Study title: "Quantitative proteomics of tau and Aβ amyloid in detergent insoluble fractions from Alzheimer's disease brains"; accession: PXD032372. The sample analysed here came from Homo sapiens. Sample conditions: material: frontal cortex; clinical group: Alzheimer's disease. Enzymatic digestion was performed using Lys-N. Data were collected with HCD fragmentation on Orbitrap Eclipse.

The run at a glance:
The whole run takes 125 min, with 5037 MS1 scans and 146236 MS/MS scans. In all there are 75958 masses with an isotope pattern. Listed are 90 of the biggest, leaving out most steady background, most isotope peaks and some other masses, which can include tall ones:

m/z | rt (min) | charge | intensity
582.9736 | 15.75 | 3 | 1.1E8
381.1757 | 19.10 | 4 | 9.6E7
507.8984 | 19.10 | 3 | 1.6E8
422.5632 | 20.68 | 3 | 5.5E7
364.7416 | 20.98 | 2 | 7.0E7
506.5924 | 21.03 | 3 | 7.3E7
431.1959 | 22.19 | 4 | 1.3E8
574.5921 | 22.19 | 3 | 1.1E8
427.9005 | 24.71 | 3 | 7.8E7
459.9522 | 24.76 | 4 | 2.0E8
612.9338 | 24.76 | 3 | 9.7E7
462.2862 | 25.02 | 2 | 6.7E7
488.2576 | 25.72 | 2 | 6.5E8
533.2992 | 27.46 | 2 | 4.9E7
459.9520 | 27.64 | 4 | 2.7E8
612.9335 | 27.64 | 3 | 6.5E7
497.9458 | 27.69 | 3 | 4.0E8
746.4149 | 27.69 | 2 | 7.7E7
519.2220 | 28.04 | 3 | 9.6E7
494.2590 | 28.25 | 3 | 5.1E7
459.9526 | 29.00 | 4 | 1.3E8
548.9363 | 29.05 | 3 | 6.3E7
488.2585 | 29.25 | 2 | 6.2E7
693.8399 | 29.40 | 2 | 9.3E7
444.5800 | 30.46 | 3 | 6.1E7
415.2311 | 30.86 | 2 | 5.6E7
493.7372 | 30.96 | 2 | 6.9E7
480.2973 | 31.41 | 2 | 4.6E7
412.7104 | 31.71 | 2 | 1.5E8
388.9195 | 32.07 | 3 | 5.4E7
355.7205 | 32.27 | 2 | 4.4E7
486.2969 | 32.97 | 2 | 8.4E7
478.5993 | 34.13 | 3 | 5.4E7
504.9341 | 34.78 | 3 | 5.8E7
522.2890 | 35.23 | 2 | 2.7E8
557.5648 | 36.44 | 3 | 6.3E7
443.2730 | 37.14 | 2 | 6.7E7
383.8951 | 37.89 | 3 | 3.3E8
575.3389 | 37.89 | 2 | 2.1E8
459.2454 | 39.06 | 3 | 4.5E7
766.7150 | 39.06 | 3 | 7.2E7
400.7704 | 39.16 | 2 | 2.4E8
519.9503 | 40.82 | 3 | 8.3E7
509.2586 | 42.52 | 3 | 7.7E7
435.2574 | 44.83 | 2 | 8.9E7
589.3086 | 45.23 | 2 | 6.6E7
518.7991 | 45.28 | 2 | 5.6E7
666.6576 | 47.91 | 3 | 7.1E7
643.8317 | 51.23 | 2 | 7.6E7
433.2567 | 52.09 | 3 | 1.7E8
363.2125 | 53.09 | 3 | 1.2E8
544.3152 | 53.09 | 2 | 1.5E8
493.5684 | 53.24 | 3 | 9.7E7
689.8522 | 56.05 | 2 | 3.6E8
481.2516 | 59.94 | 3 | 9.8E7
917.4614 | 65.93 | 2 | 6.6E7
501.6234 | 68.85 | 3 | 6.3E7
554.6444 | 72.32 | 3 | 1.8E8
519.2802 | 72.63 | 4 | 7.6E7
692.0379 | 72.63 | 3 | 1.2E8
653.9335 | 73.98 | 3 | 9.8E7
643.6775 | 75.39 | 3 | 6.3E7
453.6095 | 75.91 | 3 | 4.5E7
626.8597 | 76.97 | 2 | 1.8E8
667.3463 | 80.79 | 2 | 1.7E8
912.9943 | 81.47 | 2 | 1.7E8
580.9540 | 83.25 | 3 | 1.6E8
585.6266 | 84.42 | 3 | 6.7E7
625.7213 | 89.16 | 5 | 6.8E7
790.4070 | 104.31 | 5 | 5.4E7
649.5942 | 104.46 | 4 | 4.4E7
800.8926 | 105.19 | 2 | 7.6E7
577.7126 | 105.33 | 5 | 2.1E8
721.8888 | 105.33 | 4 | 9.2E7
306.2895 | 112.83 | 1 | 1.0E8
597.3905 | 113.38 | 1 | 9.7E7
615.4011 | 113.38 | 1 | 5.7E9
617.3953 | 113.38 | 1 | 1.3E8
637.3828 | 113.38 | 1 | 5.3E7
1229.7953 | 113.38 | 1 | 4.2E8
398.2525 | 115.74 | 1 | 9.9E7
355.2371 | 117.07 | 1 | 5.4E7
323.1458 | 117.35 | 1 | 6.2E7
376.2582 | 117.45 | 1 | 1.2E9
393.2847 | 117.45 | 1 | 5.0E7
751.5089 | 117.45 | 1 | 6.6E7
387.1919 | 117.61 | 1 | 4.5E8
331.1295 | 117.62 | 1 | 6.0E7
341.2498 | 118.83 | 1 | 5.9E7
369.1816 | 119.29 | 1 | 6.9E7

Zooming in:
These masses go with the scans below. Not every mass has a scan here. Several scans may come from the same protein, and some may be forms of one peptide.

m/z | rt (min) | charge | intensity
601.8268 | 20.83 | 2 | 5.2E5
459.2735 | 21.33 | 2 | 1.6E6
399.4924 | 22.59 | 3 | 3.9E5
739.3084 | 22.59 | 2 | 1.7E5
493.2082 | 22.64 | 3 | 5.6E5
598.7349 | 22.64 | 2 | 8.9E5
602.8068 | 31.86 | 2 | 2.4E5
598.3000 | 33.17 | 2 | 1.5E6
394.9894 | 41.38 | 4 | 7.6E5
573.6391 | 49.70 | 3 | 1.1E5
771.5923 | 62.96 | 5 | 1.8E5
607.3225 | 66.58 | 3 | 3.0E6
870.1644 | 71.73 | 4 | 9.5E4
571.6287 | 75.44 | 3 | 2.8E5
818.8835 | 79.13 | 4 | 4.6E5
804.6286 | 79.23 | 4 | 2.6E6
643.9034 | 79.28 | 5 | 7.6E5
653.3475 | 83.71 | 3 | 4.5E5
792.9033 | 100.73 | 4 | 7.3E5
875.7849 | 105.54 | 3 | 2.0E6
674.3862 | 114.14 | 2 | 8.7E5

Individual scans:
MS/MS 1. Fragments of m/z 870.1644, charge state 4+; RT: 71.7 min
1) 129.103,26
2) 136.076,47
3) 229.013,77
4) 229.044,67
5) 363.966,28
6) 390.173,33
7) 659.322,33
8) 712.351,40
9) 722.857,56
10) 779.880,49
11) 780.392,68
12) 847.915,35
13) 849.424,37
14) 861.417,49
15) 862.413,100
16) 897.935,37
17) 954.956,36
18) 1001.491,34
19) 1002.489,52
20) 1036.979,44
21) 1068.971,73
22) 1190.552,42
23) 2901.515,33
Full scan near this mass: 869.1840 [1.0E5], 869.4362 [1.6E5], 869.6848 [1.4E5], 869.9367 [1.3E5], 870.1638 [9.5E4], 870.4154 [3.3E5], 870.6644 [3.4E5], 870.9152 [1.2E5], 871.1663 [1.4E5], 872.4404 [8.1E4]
Match: KM[+15.9949]VGRVGDSPC[+57.0215]LGAGGYADNDIGAVSTTGHGESIL
Confidence: low
Close rivals: -
From: Isoaspartyl peptidase/L-asparaginase (ASRGL1, Q7L266), if the peptide is right
Fragment ions: 136.08 is Y immonium | 712.35 is y7 | 722.86 is b14(2+) | 779.88 is b16(2+) | 861.42 is b17(2+) | 1001.49 is y10 | 1068.97 is b21(2+)

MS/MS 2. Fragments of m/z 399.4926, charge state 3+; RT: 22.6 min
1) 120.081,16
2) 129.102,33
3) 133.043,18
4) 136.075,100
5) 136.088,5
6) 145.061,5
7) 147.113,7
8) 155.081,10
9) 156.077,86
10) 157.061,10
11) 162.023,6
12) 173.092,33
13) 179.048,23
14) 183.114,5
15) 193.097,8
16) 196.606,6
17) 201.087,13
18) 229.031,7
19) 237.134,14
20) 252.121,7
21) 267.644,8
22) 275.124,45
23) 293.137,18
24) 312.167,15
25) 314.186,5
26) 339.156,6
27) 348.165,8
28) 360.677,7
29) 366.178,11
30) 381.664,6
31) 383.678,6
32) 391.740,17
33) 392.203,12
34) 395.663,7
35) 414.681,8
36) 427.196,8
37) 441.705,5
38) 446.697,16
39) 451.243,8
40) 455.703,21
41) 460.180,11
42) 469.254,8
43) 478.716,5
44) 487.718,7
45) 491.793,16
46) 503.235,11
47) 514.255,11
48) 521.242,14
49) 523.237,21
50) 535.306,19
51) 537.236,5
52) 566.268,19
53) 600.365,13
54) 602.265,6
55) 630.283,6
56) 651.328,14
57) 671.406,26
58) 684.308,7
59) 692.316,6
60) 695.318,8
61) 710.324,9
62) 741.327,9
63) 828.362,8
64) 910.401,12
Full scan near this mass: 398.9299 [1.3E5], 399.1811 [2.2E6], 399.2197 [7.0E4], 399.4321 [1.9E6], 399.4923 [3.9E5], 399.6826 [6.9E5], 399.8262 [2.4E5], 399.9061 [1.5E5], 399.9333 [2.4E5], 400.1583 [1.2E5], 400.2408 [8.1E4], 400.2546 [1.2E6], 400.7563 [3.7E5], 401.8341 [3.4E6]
Match: KGC[+57.0215]FHC[+57.0215]EVC[+57.0215]
Confidence: high
Close rivals: -
From: Isoform 2 of Nebulette (NEBL, O76041-2)
Fragment ions: 120.08 is F immonium | 133.04 is C(cam) immonium | 179.05 is y1 | 395.66 is b6(2+) | 460.18 is b7(2+) | 630.28 is b5

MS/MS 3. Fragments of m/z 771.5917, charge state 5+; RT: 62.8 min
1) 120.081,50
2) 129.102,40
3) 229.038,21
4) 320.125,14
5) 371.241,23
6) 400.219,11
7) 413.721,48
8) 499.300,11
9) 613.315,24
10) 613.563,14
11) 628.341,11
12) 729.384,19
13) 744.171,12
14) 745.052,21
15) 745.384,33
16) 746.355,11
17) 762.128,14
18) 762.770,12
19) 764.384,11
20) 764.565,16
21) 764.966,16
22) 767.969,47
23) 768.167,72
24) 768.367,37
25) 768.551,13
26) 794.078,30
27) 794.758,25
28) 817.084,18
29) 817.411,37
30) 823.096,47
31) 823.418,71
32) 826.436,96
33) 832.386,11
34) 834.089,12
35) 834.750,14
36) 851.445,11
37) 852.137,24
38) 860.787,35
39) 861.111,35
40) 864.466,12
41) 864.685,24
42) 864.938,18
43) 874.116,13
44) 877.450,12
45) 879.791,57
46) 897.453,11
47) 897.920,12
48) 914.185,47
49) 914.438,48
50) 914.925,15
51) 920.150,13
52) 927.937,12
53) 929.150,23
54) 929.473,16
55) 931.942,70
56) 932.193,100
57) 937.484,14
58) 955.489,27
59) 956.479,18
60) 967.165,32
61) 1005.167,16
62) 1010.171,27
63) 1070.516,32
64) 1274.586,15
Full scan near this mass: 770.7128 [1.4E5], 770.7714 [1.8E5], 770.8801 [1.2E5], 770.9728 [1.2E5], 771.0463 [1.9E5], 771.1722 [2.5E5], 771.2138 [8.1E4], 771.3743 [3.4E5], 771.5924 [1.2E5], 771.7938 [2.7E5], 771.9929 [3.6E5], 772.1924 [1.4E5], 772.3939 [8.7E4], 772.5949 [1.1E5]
Match: KGVDPNSRNSSRVLRPPGGGSNFSLGFDEPTEQPVR
Confidence: high
Close rivals: -
From: Jupiter microtubule associated homolog 1 (JPT1, Q9UK76)
Fragment ions: 120.08 is F immonium | 320.13 is int GFD | 371.24 is y3 | 400.22 is b4 | 413.72 is y7(2+) | 499.30 is y4 | 628.34 is y5 | 729.38 is y6 | 745.05 is b22(3+) | 745.38 is b22(3+) M+1 | 794.08 is b23(3+) | 823.10 is b24(3+) | 826.44 is y7 | 860.79 is b25(3+) | 879.79 is b26(3+) | 931.94 is y17-NH3(2+) | 937.48 is y8-H2O | 955.49 is y8 | 967.17 is b28(3+) | 1010.17 is b29(3+) | 1070.52 is y9 | 1274.59 is y11

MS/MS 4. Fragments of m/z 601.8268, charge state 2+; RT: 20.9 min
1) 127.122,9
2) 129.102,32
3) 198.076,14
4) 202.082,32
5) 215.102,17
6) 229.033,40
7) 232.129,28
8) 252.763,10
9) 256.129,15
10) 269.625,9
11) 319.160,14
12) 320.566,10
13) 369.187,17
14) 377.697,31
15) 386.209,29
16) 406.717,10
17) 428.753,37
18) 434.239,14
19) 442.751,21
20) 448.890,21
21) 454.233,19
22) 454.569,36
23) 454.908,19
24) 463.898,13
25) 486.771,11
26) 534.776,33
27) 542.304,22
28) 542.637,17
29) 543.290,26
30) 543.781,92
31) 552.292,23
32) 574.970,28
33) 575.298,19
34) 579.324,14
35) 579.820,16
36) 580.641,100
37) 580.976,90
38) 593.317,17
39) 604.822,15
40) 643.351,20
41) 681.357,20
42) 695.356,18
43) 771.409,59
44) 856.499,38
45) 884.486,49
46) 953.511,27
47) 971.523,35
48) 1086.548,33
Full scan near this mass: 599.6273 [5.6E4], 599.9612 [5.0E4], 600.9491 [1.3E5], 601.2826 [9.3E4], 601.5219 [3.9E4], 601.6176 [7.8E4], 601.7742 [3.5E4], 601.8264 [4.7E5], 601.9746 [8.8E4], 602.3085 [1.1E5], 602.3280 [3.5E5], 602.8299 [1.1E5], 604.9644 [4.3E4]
Match: KRTQEQISNV
Confidence: very high
Close rivals: -
From: Isoform 2 of Nebulette (NEBL, O76041-2)
Fragment ions: 215.10 is y2-NH3 | 232.13 is y2 | 319.16 is y3 | 377.70 is b6-NH3(2+) | 386.21 is b6(2+) | 434.24 is b7-NH3(2+) | 442.75 is b7(2+) | 534.78 is b9-NH3(2+) | 543.29 is b9(2+) | 593.32 is prec-NH3(2+) | 643.35 is b5 | 771.41 is b6 | 856.50 is a7 | 884.49 is b7 | 953.51 is b8-H2O | 971.52 is b8

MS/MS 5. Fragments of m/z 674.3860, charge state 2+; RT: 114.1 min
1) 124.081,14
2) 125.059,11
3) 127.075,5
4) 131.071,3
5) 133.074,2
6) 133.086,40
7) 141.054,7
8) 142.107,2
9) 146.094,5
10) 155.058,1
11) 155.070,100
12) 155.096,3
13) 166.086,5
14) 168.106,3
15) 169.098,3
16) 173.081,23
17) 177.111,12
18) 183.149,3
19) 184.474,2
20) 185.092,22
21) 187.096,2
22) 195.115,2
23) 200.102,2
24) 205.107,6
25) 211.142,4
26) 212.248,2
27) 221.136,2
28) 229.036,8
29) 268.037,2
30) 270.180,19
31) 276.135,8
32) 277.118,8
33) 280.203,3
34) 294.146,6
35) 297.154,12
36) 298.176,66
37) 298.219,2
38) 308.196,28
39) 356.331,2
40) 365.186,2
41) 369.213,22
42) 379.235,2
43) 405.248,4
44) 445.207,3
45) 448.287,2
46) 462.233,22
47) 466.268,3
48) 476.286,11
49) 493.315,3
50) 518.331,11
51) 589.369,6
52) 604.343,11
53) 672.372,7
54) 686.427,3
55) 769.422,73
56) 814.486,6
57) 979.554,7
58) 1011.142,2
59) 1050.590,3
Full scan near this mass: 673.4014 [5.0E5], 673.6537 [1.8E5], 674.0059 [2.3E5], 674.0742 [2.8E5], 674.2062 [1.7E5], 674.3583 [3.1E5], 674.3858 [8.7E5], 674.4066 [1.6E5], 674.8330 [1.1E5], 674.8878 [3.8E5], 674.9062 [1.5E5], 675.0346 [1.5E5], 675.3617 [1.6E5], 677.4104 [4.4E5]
Match: [+42.0106]-AALAPLPPLPAQF
Confidence: very high
Close rivals: -
From: Vacuolar protein sorting-associated protein VTA1 homolog (VTA1, Q9NP79)
Fragment ions: 166.09 is y1 | 169.10 is int AP | 183.15 is int PL-CO | 185.09 is b2 | 200.10 is int AQ | 211.14 is int PL | 270.18 is a3 | 276.14 is y2-H2O | 277.12 is y2-NH3 | 294.15 is y2 | 297.15 is int PAQ | 298.18 is b3 | 308.20 is int PLP | 365.19 is y3 | 369.21 is b4 | 379.24 is int APLP | 405.25 is int PLPP | 445.21 is y4-NH3 | 462.23 is y4 | 466.27 is b5 | 476.29 is int PPLPA | 518.33 is int PLPPL | 604.34 is int PPLPAQ | 672.37 is y6 | 769.42 is y7 | 979.55 is y9 | 1050.59 is y10

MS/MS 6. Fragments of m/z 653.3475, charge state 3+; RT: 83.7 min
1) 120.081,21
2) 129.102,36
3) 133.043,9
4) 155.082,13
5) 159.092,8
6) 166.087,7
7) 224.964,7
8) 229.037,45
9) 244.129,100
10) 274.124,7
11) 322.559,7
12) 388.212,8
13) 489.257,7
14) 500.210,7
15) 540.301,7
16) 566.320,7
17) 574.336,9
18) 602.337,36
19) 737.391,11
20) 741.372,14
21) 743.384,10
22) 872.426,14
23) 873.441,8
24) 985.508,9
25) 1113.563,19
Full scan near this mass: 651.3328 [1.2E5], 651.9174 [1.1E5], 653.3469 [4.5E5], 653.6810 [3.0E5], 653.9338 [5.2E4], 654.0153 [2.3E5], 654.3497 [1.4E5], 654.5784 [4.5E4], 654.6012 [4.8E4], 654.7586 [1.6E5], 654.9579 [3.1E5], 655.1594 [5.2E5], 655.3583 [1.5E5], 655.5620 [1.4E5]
Match: KSLC[+57.0215]IPFKPLC[+57.0215]ELQPGA
Confidence: high
Close rivals: -
From: Bifunctional glutamate/proline--tRNA ligase (EPRS1, P07814)
Fragment ions: 120.08 is F immonium | 133.04 is C(cam) immonium | 155.08 is int PG | 244.13 is y3 | 274.12 is int LC[+57.0215] | 489.26 is b4 | 574.34 is a5 | 602.34 is b5 | 737.39 is b12(2+)

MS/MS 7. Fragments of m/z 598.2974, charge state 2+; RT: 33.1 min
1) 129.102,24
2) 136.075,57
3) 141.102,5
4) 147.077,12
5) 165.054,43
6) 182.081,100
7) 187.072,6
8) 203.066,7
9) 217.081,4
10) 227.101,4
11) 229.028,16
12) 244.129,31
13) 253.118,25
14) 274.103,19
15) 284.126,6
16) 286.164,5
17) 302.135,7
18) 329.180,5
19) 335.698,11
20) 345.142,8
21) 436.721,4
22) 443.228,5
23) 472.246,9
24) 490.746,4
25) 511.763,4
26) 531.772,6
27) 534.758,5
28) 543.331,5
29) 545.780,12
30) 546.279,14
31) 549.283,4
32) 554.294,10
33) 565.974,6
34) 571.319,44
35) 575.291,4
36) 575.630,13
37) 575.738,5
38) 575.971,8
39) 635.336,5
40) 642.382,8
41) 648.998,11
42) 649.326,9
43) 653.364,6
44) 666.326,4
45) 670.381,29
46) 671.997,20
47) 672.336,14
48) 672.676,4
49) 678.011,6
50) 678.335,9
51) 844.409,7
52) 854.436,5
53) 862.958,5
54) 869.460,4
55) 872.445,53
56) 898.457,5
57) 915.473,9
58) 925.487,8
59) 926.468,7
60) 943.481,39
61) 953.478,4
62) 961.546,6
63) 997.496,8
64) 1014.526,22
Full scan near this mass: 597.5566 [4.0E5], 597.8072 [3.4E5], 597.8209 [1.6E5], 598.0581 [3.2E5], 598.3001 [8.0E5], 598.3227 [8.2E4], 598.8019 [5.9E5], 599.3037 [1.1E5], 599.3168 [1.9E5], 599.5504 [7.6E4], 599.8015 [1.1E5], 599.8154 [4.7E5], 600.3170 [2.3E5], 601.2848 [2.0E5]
Match: KNTQVVSDAAY
Confidence: high
Close rivals: -
From: Isoform 2 of Nebulette (NEBL, O76041-2) (or a close relative)
Fragment ions: 136.08 is Y immonium | 182.08 is y1 | 187.07 is int DA | 203.07 is int SD | 253.12 is y2 | 274.10 is int SDA | 284.13 is int VSD-H2O | 286.16 is b5(2+) | 302.14 is int VSD | 329.18 is int TQV | 335.70 is b6(2+) | 345.14 is int SDAA | 436.72 is b8(2+) | 472.25 is b4 | 554.29 is b5-NH3 | 571.32 is b5 | 653.36 is b6-NH3 | 670.38 is b6 | 854.44 is b8-H2O | 872.45 is b8 | 925.49 is b9-H2O | 926.47 is b9-NH3 | 943.48 is b9 | 997.50 is b10-NH3 | 1014.53 is b10

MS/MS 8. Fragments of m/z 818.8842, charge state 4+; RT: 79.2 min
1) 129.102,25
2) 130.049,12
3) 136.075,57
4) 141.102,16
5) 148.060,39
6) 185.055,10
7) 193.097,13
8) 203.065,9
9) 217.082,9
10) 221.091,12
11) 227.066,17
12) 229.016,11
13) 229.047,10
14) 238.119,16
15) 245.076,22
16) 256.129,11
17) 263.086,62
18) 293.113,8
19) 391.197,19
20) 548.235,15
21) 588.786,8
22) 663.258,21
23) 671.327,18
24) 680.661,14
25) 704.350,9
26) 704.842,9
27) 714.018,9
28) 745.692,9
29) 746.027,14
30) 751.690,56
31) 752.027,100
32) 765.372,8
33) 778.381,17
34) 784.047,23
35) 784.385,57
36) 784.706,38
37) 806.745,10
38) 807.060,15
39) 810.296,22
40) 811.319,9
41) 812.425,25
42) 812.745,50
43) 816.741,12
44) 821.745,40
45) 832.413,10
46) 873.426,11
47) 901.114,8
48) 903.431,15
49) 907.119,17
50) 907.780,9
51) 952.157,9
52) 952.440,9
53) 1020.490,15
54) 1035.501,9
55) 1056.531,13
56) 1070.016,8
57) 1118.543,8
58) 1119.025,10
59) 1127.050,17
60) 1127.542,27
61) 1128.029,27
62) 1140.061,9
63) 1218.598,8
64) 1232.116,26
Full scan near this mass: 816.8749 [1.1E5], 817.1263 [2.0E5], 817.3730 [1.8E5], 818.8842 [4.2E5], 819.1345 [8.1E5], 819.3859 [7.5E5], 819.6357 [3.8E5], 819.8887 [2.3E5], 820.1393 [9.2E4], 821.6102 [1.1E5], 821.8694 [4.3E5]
Match: KPFPWGDGNH[+57.0215]TLFHNPHVNPLPTGYEDE
Confidence: very low
Close rivals: KPFPWGD[+57.0215]GNHTLFHNPHVNPLPTGYEDE (very low); KPFPWGDGNHTLFH[+57.0215]NPHVNPLPTGYEDE (very low)
The fragments leave the site open.
From: Cytochrome c oxidase subunit 6A1, mitochondrial (COX6A1, P12074), if the peptide is right
Fragment ions, taking the likeliest candidate: 130.05 is y1-H2O | 136.08 is Y immonium | 148.06 is y1 | 238.12 is int PTG-H2O | 245.08 is y2-H2O | 256.13 is int PTG | 263.09 is y2 | 548.24 is int PTGYE | 680.66 is b17(3+) | 704.35 is b12(2+) | 751.69 is b19(3+) | 752.03 is b19(3+) M+1 | 784.05 is b20(3+) | 784.39 is b20(3+) M+1 | 821.75 is b21(3+) | 903.43 is b15(2+) | 1020.49 is b17(2+) | 1070.02 is b18(2+) | 1118.54 is b19-NH3(2+) | 1127.05 is b19(2+) | 1127.54 is b19(2+) M+1 | 1232.12 is b21(2+)

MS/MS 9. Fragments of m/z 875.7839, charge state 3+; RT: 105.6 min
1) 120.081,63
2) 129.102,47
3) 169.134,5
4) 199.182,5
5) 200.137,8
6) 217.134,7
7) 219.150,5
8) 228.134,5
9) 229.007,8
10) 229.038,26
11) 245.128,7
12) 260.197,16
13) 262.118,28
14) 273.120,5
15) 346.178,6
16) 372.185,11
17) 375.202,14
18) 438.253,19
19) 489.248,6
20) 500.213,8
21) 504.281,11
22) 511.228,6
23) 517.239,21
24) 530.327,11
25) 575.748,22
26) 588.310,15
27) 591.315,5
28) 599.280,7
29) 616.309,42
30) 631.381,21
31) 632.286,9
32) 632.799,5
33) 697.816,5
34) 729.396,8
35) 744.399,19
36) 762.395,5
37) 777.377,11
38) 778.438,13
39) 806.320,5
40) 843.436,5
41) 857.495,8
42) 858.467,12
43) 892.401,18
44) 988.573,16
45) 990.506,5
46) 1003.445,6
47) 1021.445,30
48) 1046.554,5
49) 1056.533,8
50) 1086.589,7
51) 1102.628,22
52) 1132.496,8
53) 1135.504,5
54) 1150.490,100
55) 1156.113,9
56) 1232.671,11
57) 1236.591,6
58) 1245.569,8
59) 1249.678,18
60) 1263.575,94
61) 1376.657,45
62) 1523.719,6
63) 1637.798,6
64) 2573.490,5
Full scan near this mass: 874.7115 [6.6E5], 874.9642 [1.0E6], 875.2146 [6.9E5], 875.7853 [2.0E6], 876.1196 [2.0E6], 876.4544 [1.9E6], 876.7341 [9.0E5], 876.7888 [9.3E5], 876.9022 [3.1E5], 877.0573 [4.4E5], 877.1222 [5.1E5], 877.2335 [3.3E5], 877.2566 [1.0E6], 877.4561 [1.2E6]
Match: KFVESDADEELLFNIPFTGNVKL
Confidence: very high
Close rivals: -
From: PITH domain-containing protein 1 (PITHD1, Q9GZP4)
Fragment ions: 120.08 is F immonium | 200.14 is int NI-CO | 217.13 is int PF-CO | 228.13 is int NI | 245.13 is int PF | 260.20 is y2 | 262.12 is int FN | 273.12 is int TGN | 346.18 is int PFT | 372.19 is int TGNV | 375.20 is int LFN | 438.25 is y8(2+) | 504.28 is b4 | 511.23 is b9(2+) | 517.24 is int PFTGN | 530.33 is y5 | 575.75 is b10(2+) | 591.32 is b5 | 616.31 is int PFTGNV | 631.38 is y6 | 632.29 is b11(2+) | 777.38 is b7 | 778.44 is y7 | 857.50 is y8-H2O | 858.47 is y8-NH3 | 892.40 is b8 | 988.57 is y9 | 1003.45 is b9-H2O | 1021.45 is b9 | 1102.63 is y10 | 1132.50 is b10-H2O | 1150.49 is b10 | 1232.67 is y11-NH3 | 1245.57 is b11-H2O | 1249.68 is y11 | 1263.58 is b11 | 1376.66 is b12 | 1523.72 is b13

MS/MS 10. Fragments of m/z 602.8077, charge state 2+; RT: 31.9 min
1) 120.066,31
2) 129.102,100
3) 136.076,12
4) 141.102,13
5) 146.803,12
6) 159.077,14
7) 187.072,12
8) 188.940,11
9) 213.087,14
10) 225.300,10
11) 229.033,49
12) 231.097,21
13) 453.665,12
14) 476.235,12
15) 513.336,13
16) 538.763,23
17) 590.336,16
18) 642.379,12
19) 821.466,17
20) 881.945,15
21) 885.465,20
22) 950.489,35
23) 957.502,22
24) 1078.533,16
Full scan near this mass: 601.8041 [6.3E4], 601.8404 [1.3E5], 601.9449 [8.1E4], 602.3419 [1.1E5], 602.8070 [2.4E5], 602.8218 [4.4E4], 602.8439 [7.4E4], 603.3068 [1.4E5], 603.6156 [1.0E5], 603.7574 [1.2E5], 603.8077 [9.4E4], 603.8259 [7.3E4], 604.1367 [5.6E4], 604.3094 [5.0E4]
Match: KLTVAENEAET
Confidence: high
Close rivals: -
From: Bifunctional glutamate/proline--tRNA ligase (EPRS1, P07814)
Fragment ions: 120.07 is y1 | 231.10 is y2-H2O | 513.34 is b5 | 642.38 is b6 | 885.47 is b8

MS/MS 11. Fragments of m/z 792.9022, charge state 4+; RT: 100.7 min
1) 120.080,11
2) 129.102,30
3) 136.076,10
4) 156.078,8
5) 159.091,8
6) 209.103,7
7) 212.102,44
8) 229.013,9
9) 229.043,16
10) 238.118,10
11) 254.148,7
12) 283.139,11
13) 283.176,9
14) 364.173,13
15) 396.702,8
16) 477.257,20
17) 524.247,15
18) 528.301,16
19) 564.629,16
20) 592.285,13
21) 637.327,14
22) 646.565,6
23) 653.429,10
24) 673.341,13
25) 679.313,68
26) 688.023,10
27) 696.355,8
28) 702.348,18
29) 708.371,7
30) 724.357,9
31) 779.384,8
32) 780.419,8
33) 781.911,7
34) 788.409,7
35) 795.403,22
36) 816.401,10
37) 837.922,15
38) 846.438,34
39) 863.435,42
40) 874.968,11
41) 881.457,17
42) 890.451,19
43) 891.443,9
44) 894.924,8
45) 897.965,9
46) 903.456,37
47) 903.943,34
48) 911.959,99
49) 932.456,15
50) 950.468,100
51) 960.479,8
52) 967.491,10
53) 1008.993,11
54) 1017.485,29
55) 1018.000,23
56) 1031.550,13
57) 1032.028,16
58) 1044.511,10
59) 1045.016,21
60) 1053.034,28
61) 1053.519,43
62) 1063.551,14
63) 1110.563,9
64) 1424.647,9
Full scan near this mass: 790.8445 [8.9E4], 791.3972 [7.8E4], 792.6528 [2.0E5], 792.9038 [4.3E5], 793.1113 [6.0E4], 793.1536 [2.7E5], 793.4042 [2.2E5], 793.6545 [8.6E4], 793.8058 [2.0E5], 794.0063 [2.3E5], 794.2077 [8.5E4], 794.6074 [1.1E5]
Match: no confident match

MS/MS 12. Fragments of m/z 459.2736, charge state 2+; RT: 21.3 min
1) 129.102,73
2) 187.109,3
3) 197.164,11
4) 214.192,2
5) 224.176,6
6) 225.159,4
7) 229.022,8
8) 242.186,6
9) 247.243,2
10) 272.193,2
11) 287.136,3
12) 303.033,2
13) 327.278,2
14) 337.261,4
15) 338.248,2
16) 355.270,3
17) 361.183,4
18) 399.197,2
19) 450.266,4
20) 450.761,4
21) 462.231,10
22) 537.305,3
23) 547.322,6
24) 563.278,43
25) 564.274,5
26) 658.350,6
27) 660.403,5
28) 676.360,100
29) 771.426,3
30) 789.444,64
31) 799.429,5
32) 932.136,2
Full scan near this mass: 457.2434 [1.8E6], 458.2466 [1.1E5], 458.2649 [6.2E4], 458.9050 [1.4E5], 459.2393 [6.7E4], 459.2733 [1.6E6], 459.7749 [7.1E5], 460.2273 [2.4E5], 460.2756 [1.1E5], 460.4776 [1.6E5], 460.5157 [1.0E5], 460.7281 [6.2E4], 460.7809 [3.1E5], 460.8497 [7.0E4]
Match: KLLTTGRE
Confidence: very high
Close rivals: -
From: Vacuolar protein sorting-associated protein VTA1 homolog (VTA1, Q9NP79)
Fragment ions: 214.19 is a2 | 224.18 is b2-H2O | 225.16 is b2-NH3 | 242.19 is b2 | 287.14 is y2-NH3 | 327.28 is a3 | 337.26 is b3-H2O | 355.27 is b3 | 361.18 is y3 | 450.27 is prec-H2O(2+) | 450.76 is prec-NH3(2+) | 462.23 is y4 | 563.28 is y5 | 658.35 is y6-H2O | 676.36 is y6 | 789.44 is y7

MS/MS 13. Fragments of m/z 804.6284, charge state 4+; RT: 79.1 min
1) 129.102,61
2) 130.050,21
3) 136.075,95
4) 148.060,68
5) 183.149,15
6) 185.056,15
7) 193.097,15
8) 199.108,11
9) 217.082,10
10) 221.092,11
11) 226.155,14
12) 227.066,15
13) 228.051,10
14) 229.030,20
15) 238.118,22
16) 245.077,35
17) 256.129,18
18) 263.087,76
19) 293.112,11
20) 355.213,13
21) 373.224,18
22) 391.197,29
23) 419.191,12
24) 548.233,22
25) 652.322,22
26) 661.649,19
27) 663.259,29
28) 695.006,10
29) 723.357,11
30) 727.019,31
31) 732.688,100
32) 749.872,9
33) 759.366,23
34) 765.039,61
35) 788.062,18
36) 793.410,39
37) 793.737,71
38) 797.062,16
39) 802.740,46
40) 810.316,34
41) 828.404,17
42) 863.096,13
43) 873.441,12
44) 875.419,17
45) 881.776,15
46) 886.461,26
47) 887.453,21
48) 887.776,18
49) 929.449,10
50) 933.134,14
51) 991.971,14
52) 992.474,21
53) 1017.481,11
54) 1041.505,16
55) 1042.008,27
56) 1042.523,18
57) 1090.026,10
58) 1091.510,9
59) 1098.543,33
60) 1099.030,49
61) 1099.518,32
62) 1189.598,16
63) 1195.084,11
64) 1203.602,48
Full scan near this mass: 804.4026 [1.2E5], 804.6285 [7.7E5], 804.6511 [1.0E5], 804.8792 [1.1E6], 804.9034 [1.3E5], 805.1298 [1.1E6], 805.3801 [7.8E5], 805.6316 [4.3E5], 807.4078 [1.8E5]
Match: KPFPWGDGNHTLFHNPHVNPLPTGYEDE
Confidence: high
Close rivals: -
From: Cytochrome c oxidase subunit 6A1, mitochondrial (COX6A1, P12074)
Fragment ions: 130.05 is y1-H2O | 136.08 is Y immonium | 148.06 is y1 | 193.10 is int GY-CO | 199.11 is int PT | 221.09 is int GY | 226.16 is b2 | 238.12 is int PTG-H2O | 245.08 is y2-H2O | 256.13 is int PTG | 263.09 is y2 | 293.11 is int YE | 355.21 is b3-H2O | 373.22 is b3 | 419.19 is int PTGY | 548.23 is int PTGYE | 661.65 is b17(3+) | 663.26 is int PTGYED | 732.69 is b19(3+) | 765.04 is b20(3+) | 802.74 is b21(3+) | 810.32 is y7 | 828.40 is b7 | 887.78 is b24(3+) | 991.97 is b17(2+) | 992.47 is b17(2+) M+1 | 1041.51 is b18(2+) | 1042.01 is b18(2+) M+1 | 1090.03 is b19-NH3(2+) | 1098.54 is b19(2+) | 1195.08 is b21-NH3(2+) | 1203.60 is b21(2+)

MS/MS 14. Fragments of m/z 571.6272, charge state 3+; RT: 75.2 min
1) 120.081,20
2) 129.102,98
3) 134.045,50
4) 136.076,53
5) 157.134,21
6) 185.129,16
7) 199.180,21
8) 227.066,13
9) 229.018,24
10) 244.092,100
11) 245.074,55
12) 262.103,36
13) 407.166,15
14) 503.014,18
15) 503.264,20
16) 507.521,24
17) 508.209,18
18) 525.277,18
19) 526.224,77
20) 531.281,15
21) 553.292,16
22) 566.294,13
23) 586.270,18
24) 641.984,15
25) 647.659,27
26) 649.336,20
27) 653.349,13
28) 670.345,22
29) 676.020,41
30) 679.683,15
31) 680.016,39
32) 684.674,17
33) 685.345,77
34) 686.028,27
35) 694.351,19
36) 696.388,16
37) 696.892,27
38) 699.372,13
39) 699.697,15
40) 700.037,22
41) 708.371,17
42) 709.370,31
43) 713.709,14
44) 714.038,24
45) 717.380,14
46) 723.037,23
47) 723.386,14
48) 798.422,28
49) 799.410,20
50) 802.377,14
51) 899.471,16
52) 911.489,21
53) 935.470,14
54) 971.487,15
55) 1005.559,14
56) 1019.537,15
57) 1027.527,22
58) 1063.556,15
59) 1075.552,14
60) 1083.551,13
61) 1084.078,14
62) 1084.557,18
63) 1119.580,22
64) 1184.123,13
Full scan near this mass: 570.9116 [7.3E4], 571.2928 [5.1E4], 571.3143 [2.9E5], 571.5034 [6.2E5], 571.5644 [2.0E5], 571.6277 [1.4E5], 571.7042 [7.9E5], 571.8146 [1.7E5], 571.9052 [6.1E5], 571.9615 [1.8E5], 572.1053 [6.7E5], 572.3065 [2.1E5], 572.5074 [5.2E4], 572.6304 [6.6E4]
Match: KEAPC[+57.0215]VLIYIPDGHT
Confidence: high
Close rivals: -
From: Bifunctional glutamate/proline--tRNA ligase (EPRS1, P07814)
Fragment ions: 136.08 is Y immonium | 508.21 is y5-H2O | 526.22 is y5 | 586.27 is b5 | 685.35 is b6 | 798.42 is b7 | 802.38 is y7 | 911.49 is b8

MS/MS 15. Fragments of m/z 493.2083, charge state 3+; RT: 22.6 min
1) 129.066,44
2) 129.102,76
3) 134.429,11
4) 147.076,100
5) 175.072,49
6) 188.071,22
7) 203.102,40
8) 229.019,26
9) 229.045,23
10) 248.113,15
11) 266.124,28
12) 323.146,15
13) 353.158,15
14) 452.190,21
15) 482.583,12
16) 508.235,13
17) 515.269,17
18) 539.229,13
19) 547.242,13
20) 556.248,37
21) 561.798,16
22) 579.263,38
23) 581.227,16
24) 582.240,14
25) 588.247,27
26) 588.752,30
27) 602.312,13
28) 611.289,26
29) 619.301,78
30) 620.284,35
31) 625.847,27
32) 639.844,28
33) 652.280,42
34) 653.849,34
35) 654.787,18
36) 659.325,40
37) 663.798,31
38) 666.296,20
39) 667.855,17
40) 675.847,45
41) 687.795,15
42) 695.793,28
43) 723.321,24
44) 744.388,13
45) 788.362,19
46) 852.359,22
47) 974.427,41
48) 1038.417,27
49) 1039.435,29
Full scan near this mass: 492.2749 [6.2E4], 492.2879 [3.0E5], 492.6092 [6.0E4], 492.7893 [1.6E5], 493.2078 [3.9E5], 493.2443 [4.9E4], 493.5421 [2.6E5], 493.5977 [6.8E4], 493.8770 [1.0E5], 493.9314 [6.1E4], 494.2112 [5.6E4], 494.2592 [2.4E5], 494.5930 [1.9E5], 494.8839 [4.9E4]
Match: SSGAHGEEGSARM[+15.9949]W
Confidence: very high
Close rivals: -
From: Cytochrome c oxidase subunit 6A1, mitochondrial (COX6A1, P12074)
Fragment ions: 147.08 is a2 | 175.07 is b2 | 266.12 is int GAH | 323.15 is int GAHG | 353.16 is y6-H2O(2+) | 508.24 is y3 | 515.27 is y4-CH4SO | 556.25 is y10-CH4SO(2+) | 579.26 is y4 | 588.25 is y10(2+) | 588.75 is y10(2+) M+1 | 652.28 is y12(2+) | 659.33 is y6-CH4SO | 663.80 is y13-CH4SO(2+) | 666.30 is y5 | 695.79 is y13(2+) | 723.32 is y6 | 788.36 is y7-CH4SO | 852.36 is y7 | 974.43 is y9-CH4SO | 1038.42 is y9

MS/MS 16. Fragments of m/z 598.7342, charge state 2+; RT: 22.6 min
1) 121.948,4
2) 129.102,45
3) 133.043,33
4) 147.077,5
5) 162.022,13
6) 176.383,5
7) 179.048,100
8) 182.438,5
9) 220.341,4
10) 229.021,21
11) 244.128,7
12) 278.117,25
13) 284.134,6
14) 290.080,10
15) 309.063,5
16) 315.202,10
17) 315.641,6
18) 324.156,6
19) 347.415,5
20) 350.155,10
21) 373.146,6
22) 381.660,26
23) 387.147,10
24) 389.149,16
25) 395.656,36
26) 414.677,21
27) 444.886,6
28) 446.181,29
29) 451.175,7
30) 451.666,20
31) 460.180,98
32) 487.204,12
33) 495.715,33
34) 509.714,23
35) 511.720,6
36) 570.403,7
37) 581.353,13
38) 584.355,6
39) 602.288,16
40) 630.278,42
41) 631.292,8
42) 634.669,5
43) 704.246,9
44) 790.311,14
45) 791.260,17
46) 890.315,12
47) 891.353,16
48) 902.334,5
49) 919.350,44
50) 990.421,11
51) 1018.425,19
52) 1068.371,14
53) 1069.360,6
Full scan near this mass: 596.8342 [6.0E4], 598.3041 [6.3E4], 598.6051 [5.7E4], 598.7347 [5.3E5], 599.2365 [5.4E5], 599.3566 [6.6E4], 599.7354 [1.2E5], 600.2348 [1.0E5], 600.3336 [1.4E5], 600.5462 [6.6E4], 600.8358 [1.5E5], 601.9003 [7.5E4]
The same neutral mass as scan 2, in a different charge state and at about the same time. The peaks in common include scan 2's b5, b6(2+), b7(2+) and y1.
Match: KGC[+57.0215]FHC[+57.0215]EVC[+57.0215]
Confidence: very high
Close rivals: -
From: Isoform 2 of Nebulette (NEBL, O76041-2)
Fragment ions: 133.04 is C(cam) immonium | 179.05 is y1 | 278.12 is y2 | 290.08 is int C[+57.0215]E | 315.64 is b5(2+) | 387.15 is b6-NH3(2+) | 389.15 is y3-H2O | 395.66 is b6(2+) | 451.18 is b7-H2O(2+) | 451.67 is b7-NH3(2+) | 460.18 is b7(2+) | 509.71 is b8(2+) | 602.29 is a5 | 630.28 is b5 | 704.25 is y5 | 790.31 is b6 | 891.35 is a7 | 902.33 is b7-NH3 | 919.35 is b7 | 990.42 is a8 | 1018.43 is b8 | 1068.37 is y8

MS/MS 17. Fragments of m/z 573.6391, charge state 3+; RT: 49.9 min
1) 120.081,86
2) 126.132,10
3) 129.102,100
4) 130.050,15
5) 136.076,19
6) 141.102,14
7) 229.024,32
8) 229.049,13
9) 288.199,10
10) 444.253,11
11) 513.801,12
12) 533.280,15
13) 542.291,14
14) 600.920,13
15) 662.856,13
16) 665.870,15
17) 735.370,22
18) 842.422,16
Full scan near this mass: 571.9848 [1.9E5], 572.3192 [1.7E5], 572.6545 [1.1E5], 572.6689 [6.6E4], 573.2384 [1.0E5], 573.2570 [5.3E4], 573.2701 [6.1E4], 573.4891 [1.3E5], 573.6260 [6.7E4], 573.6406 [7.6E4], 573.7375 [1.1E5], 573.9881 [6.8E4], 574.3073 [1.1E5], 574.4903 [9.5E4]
Match: not identified

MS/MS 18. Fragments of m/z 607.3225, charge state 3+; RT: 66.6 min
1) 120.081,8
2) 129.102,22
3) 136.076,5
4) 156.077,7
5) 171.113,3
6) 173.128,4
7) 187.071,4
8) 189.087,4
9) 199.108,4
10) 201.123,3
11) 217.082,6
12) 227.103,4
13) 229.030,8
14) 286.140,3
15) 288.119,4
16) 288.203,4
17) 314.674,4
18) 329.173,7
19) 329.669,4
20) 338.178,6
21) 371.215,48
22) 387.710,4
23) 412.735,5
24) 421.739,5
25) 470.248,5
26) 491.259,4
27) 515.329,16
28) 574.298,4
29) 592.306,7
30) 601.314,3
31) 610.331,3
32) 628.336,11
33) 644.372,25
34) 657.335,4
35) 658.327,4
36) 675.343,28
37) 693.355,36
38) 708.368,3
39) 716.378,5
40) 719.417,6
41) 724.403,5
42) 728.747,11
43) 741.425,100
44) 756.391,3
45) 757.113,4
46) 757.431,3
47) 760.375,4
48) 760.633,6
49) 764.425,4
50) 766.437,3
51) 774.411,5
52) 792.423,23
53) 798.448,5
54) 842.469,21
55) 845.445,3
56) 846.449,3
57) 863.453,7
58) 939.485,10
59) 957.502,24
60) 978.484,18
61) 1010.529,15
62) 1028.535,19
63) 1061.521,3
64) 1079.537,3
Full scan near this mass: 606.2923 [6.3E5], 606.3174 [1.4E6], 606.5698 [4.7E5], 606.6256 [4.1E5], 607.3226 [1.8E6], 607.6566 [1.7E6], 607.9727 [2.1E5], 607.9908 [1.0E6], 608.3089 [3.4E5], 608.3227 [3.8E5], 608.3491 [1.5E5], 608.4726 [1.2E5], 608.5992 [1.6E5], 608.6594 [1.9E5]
Match: KQSFTTVADTPENLRL
Confidence: very high
Close rivals: -
From: Isoform 2 of Nebulette (NEBL, O76041-2)
Fragment ions: 120.08 is b2-H2O(2+) | 171.11 is int VA | 173.13 is int TV-CO | 187.07 is int AD | 189.09 is int DT-CO | 199.11 is int TP | 201.12 is int TV | 217.08 is int DT | 227.10 is int PE | 286.14 is int VAD | 288.12 is int ADT | 288.20 is y2 | 338.18 is b6-H2O(2+) | 371.22 is y6(2+) | 387.71 is b7-H2O(2+) | 412.74 is y7-H2O(2+) | 421.74 is y7(2+) | 470.25 is y8-H2O(2+) | 491.26 is b4 | 515.33 is y4 | 574.30 is b5-H2O | 592.31 is b5 | 601.31 is prec-H2O(3+) | 610.33 is int PENLR | 644.37 is y5 | 675.34 is b6-H2O | 693.36 is b6 | 724.40 is y6-NH3 | 741.43 is y6 | 764.43 is a7 | 774.41 is b7-H2O | 792.42 is b7 | 842.47 is y7 | 845.45 is b8-H2O | 846.45 is b8-H2O M+1 | 863.45 is b8 | 939.49 is y8-H2O | 957.50 is y8 | 978.48 is b9 | 1010.53 is y9-H2O | 1028.54 is y9 | 1061.52 is b10-H2O | 1079.54 is b10

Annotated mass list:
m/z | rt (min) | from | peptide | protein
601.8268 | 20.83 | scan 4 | KRTQEQISNV | NEBL
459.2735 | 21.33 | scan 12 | KLLTTGRE | VTA1
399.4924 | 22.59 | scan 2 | KGC[+57.0215]FHC[+57.0215]EVC[+57.0215] | NEBL
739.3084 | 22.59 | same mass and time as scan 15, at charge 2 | SSGAHGEEGSARM[+15.9949]W | COX6A1
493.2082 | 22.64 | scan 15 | SSGAHGEEGSARM[+15.9949]W | COX6A1
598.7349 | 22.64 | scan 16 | KGC[+57.0215]FHC[+57.0215]EVC[+57.0215] | NEBL
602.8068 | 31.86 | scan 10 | KLTVAENEAET | EPRS1
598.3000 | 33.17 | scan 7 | KNTQVVSDAAY | NEBL (or a close relative)
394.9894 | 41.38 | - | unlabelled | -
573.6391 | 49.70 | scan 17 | unlabelled | -
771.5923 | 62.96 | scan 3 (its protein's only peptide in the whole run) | KGVDPNSRNSSRVLRPPGGGSNFSLGFDEPTEQPVR | JPT1 (rests on one peptide)
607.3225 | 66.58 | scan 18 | KQSFTTVADTPENLRL | NEBL
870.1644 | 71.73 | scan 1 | KM[+15.9949]VGRVGDSPC[+57.0215]LGAGGYADNDIGAVSTTGHGESIL (uncertain) | ASRGL1, if the peptide is right
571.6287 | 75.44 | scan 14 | KEAPC[+57.0215]VLIYIPDGHT | EPRS1
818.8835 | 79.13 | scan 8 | KPFPWGDGNH[+57.0215]TLFHNPHVNPLPTGYEDE (only a guess) | COX6A1, if the peptide is right
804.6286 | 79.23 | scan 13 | KPFPWGDGNHTLFHNPHVNPLPTGYEDE | COX6A1
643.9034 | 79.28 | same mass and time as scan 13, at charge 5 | KPFPWGDGNHTLFHNPHVNPLPTGYEDE | COX6A1
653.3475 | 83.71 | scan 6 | KSLC[+57.0215]IPFKPLC[+57.0215]ELQPGA | EPRS1
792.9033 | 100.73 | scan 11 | unlabelled | -
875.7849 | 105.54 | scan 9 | KFVESDADEELLFNIPFTGNVKL | PITHD1
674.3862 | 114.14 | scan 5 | [+42.0106]-AALAPLPPLPAQF | VTA1

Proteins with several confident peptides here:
- Scans 2, 4, 7, 16 and 18: 4 peptides of Isoform 2 of Nebulette (NEBL, O76041-2). These scans cover residues 27-35, 59-74, 111-120 and 148-158 of its 270 residues. 1 of the peptides could also come from a close relative.
- Scans 5 and 12: 2 peptides of Vacuolar protein sorting-associated protein VTA1 homolog (VTA1, Q9NP79). These scans cover residues 2-14 and 300-307 of its 307 residues.
- Scans 6, 10 and 14: 3 peptides of Bifunctional glutamate/proline--tRNA ligase (EPRS1, P07814). These scans cover residues 693-707, 1389-1399 and 1477-1493 of its 1512 residues.
- Scans 13 and 15: 2 peptides of Cytochrome c oxidase subunit 6A1, mitochondrial (COX6A1, P12074). These scans cover residues 25-38 and 82-109 of its 109 residues. Scan 8 may belong here too.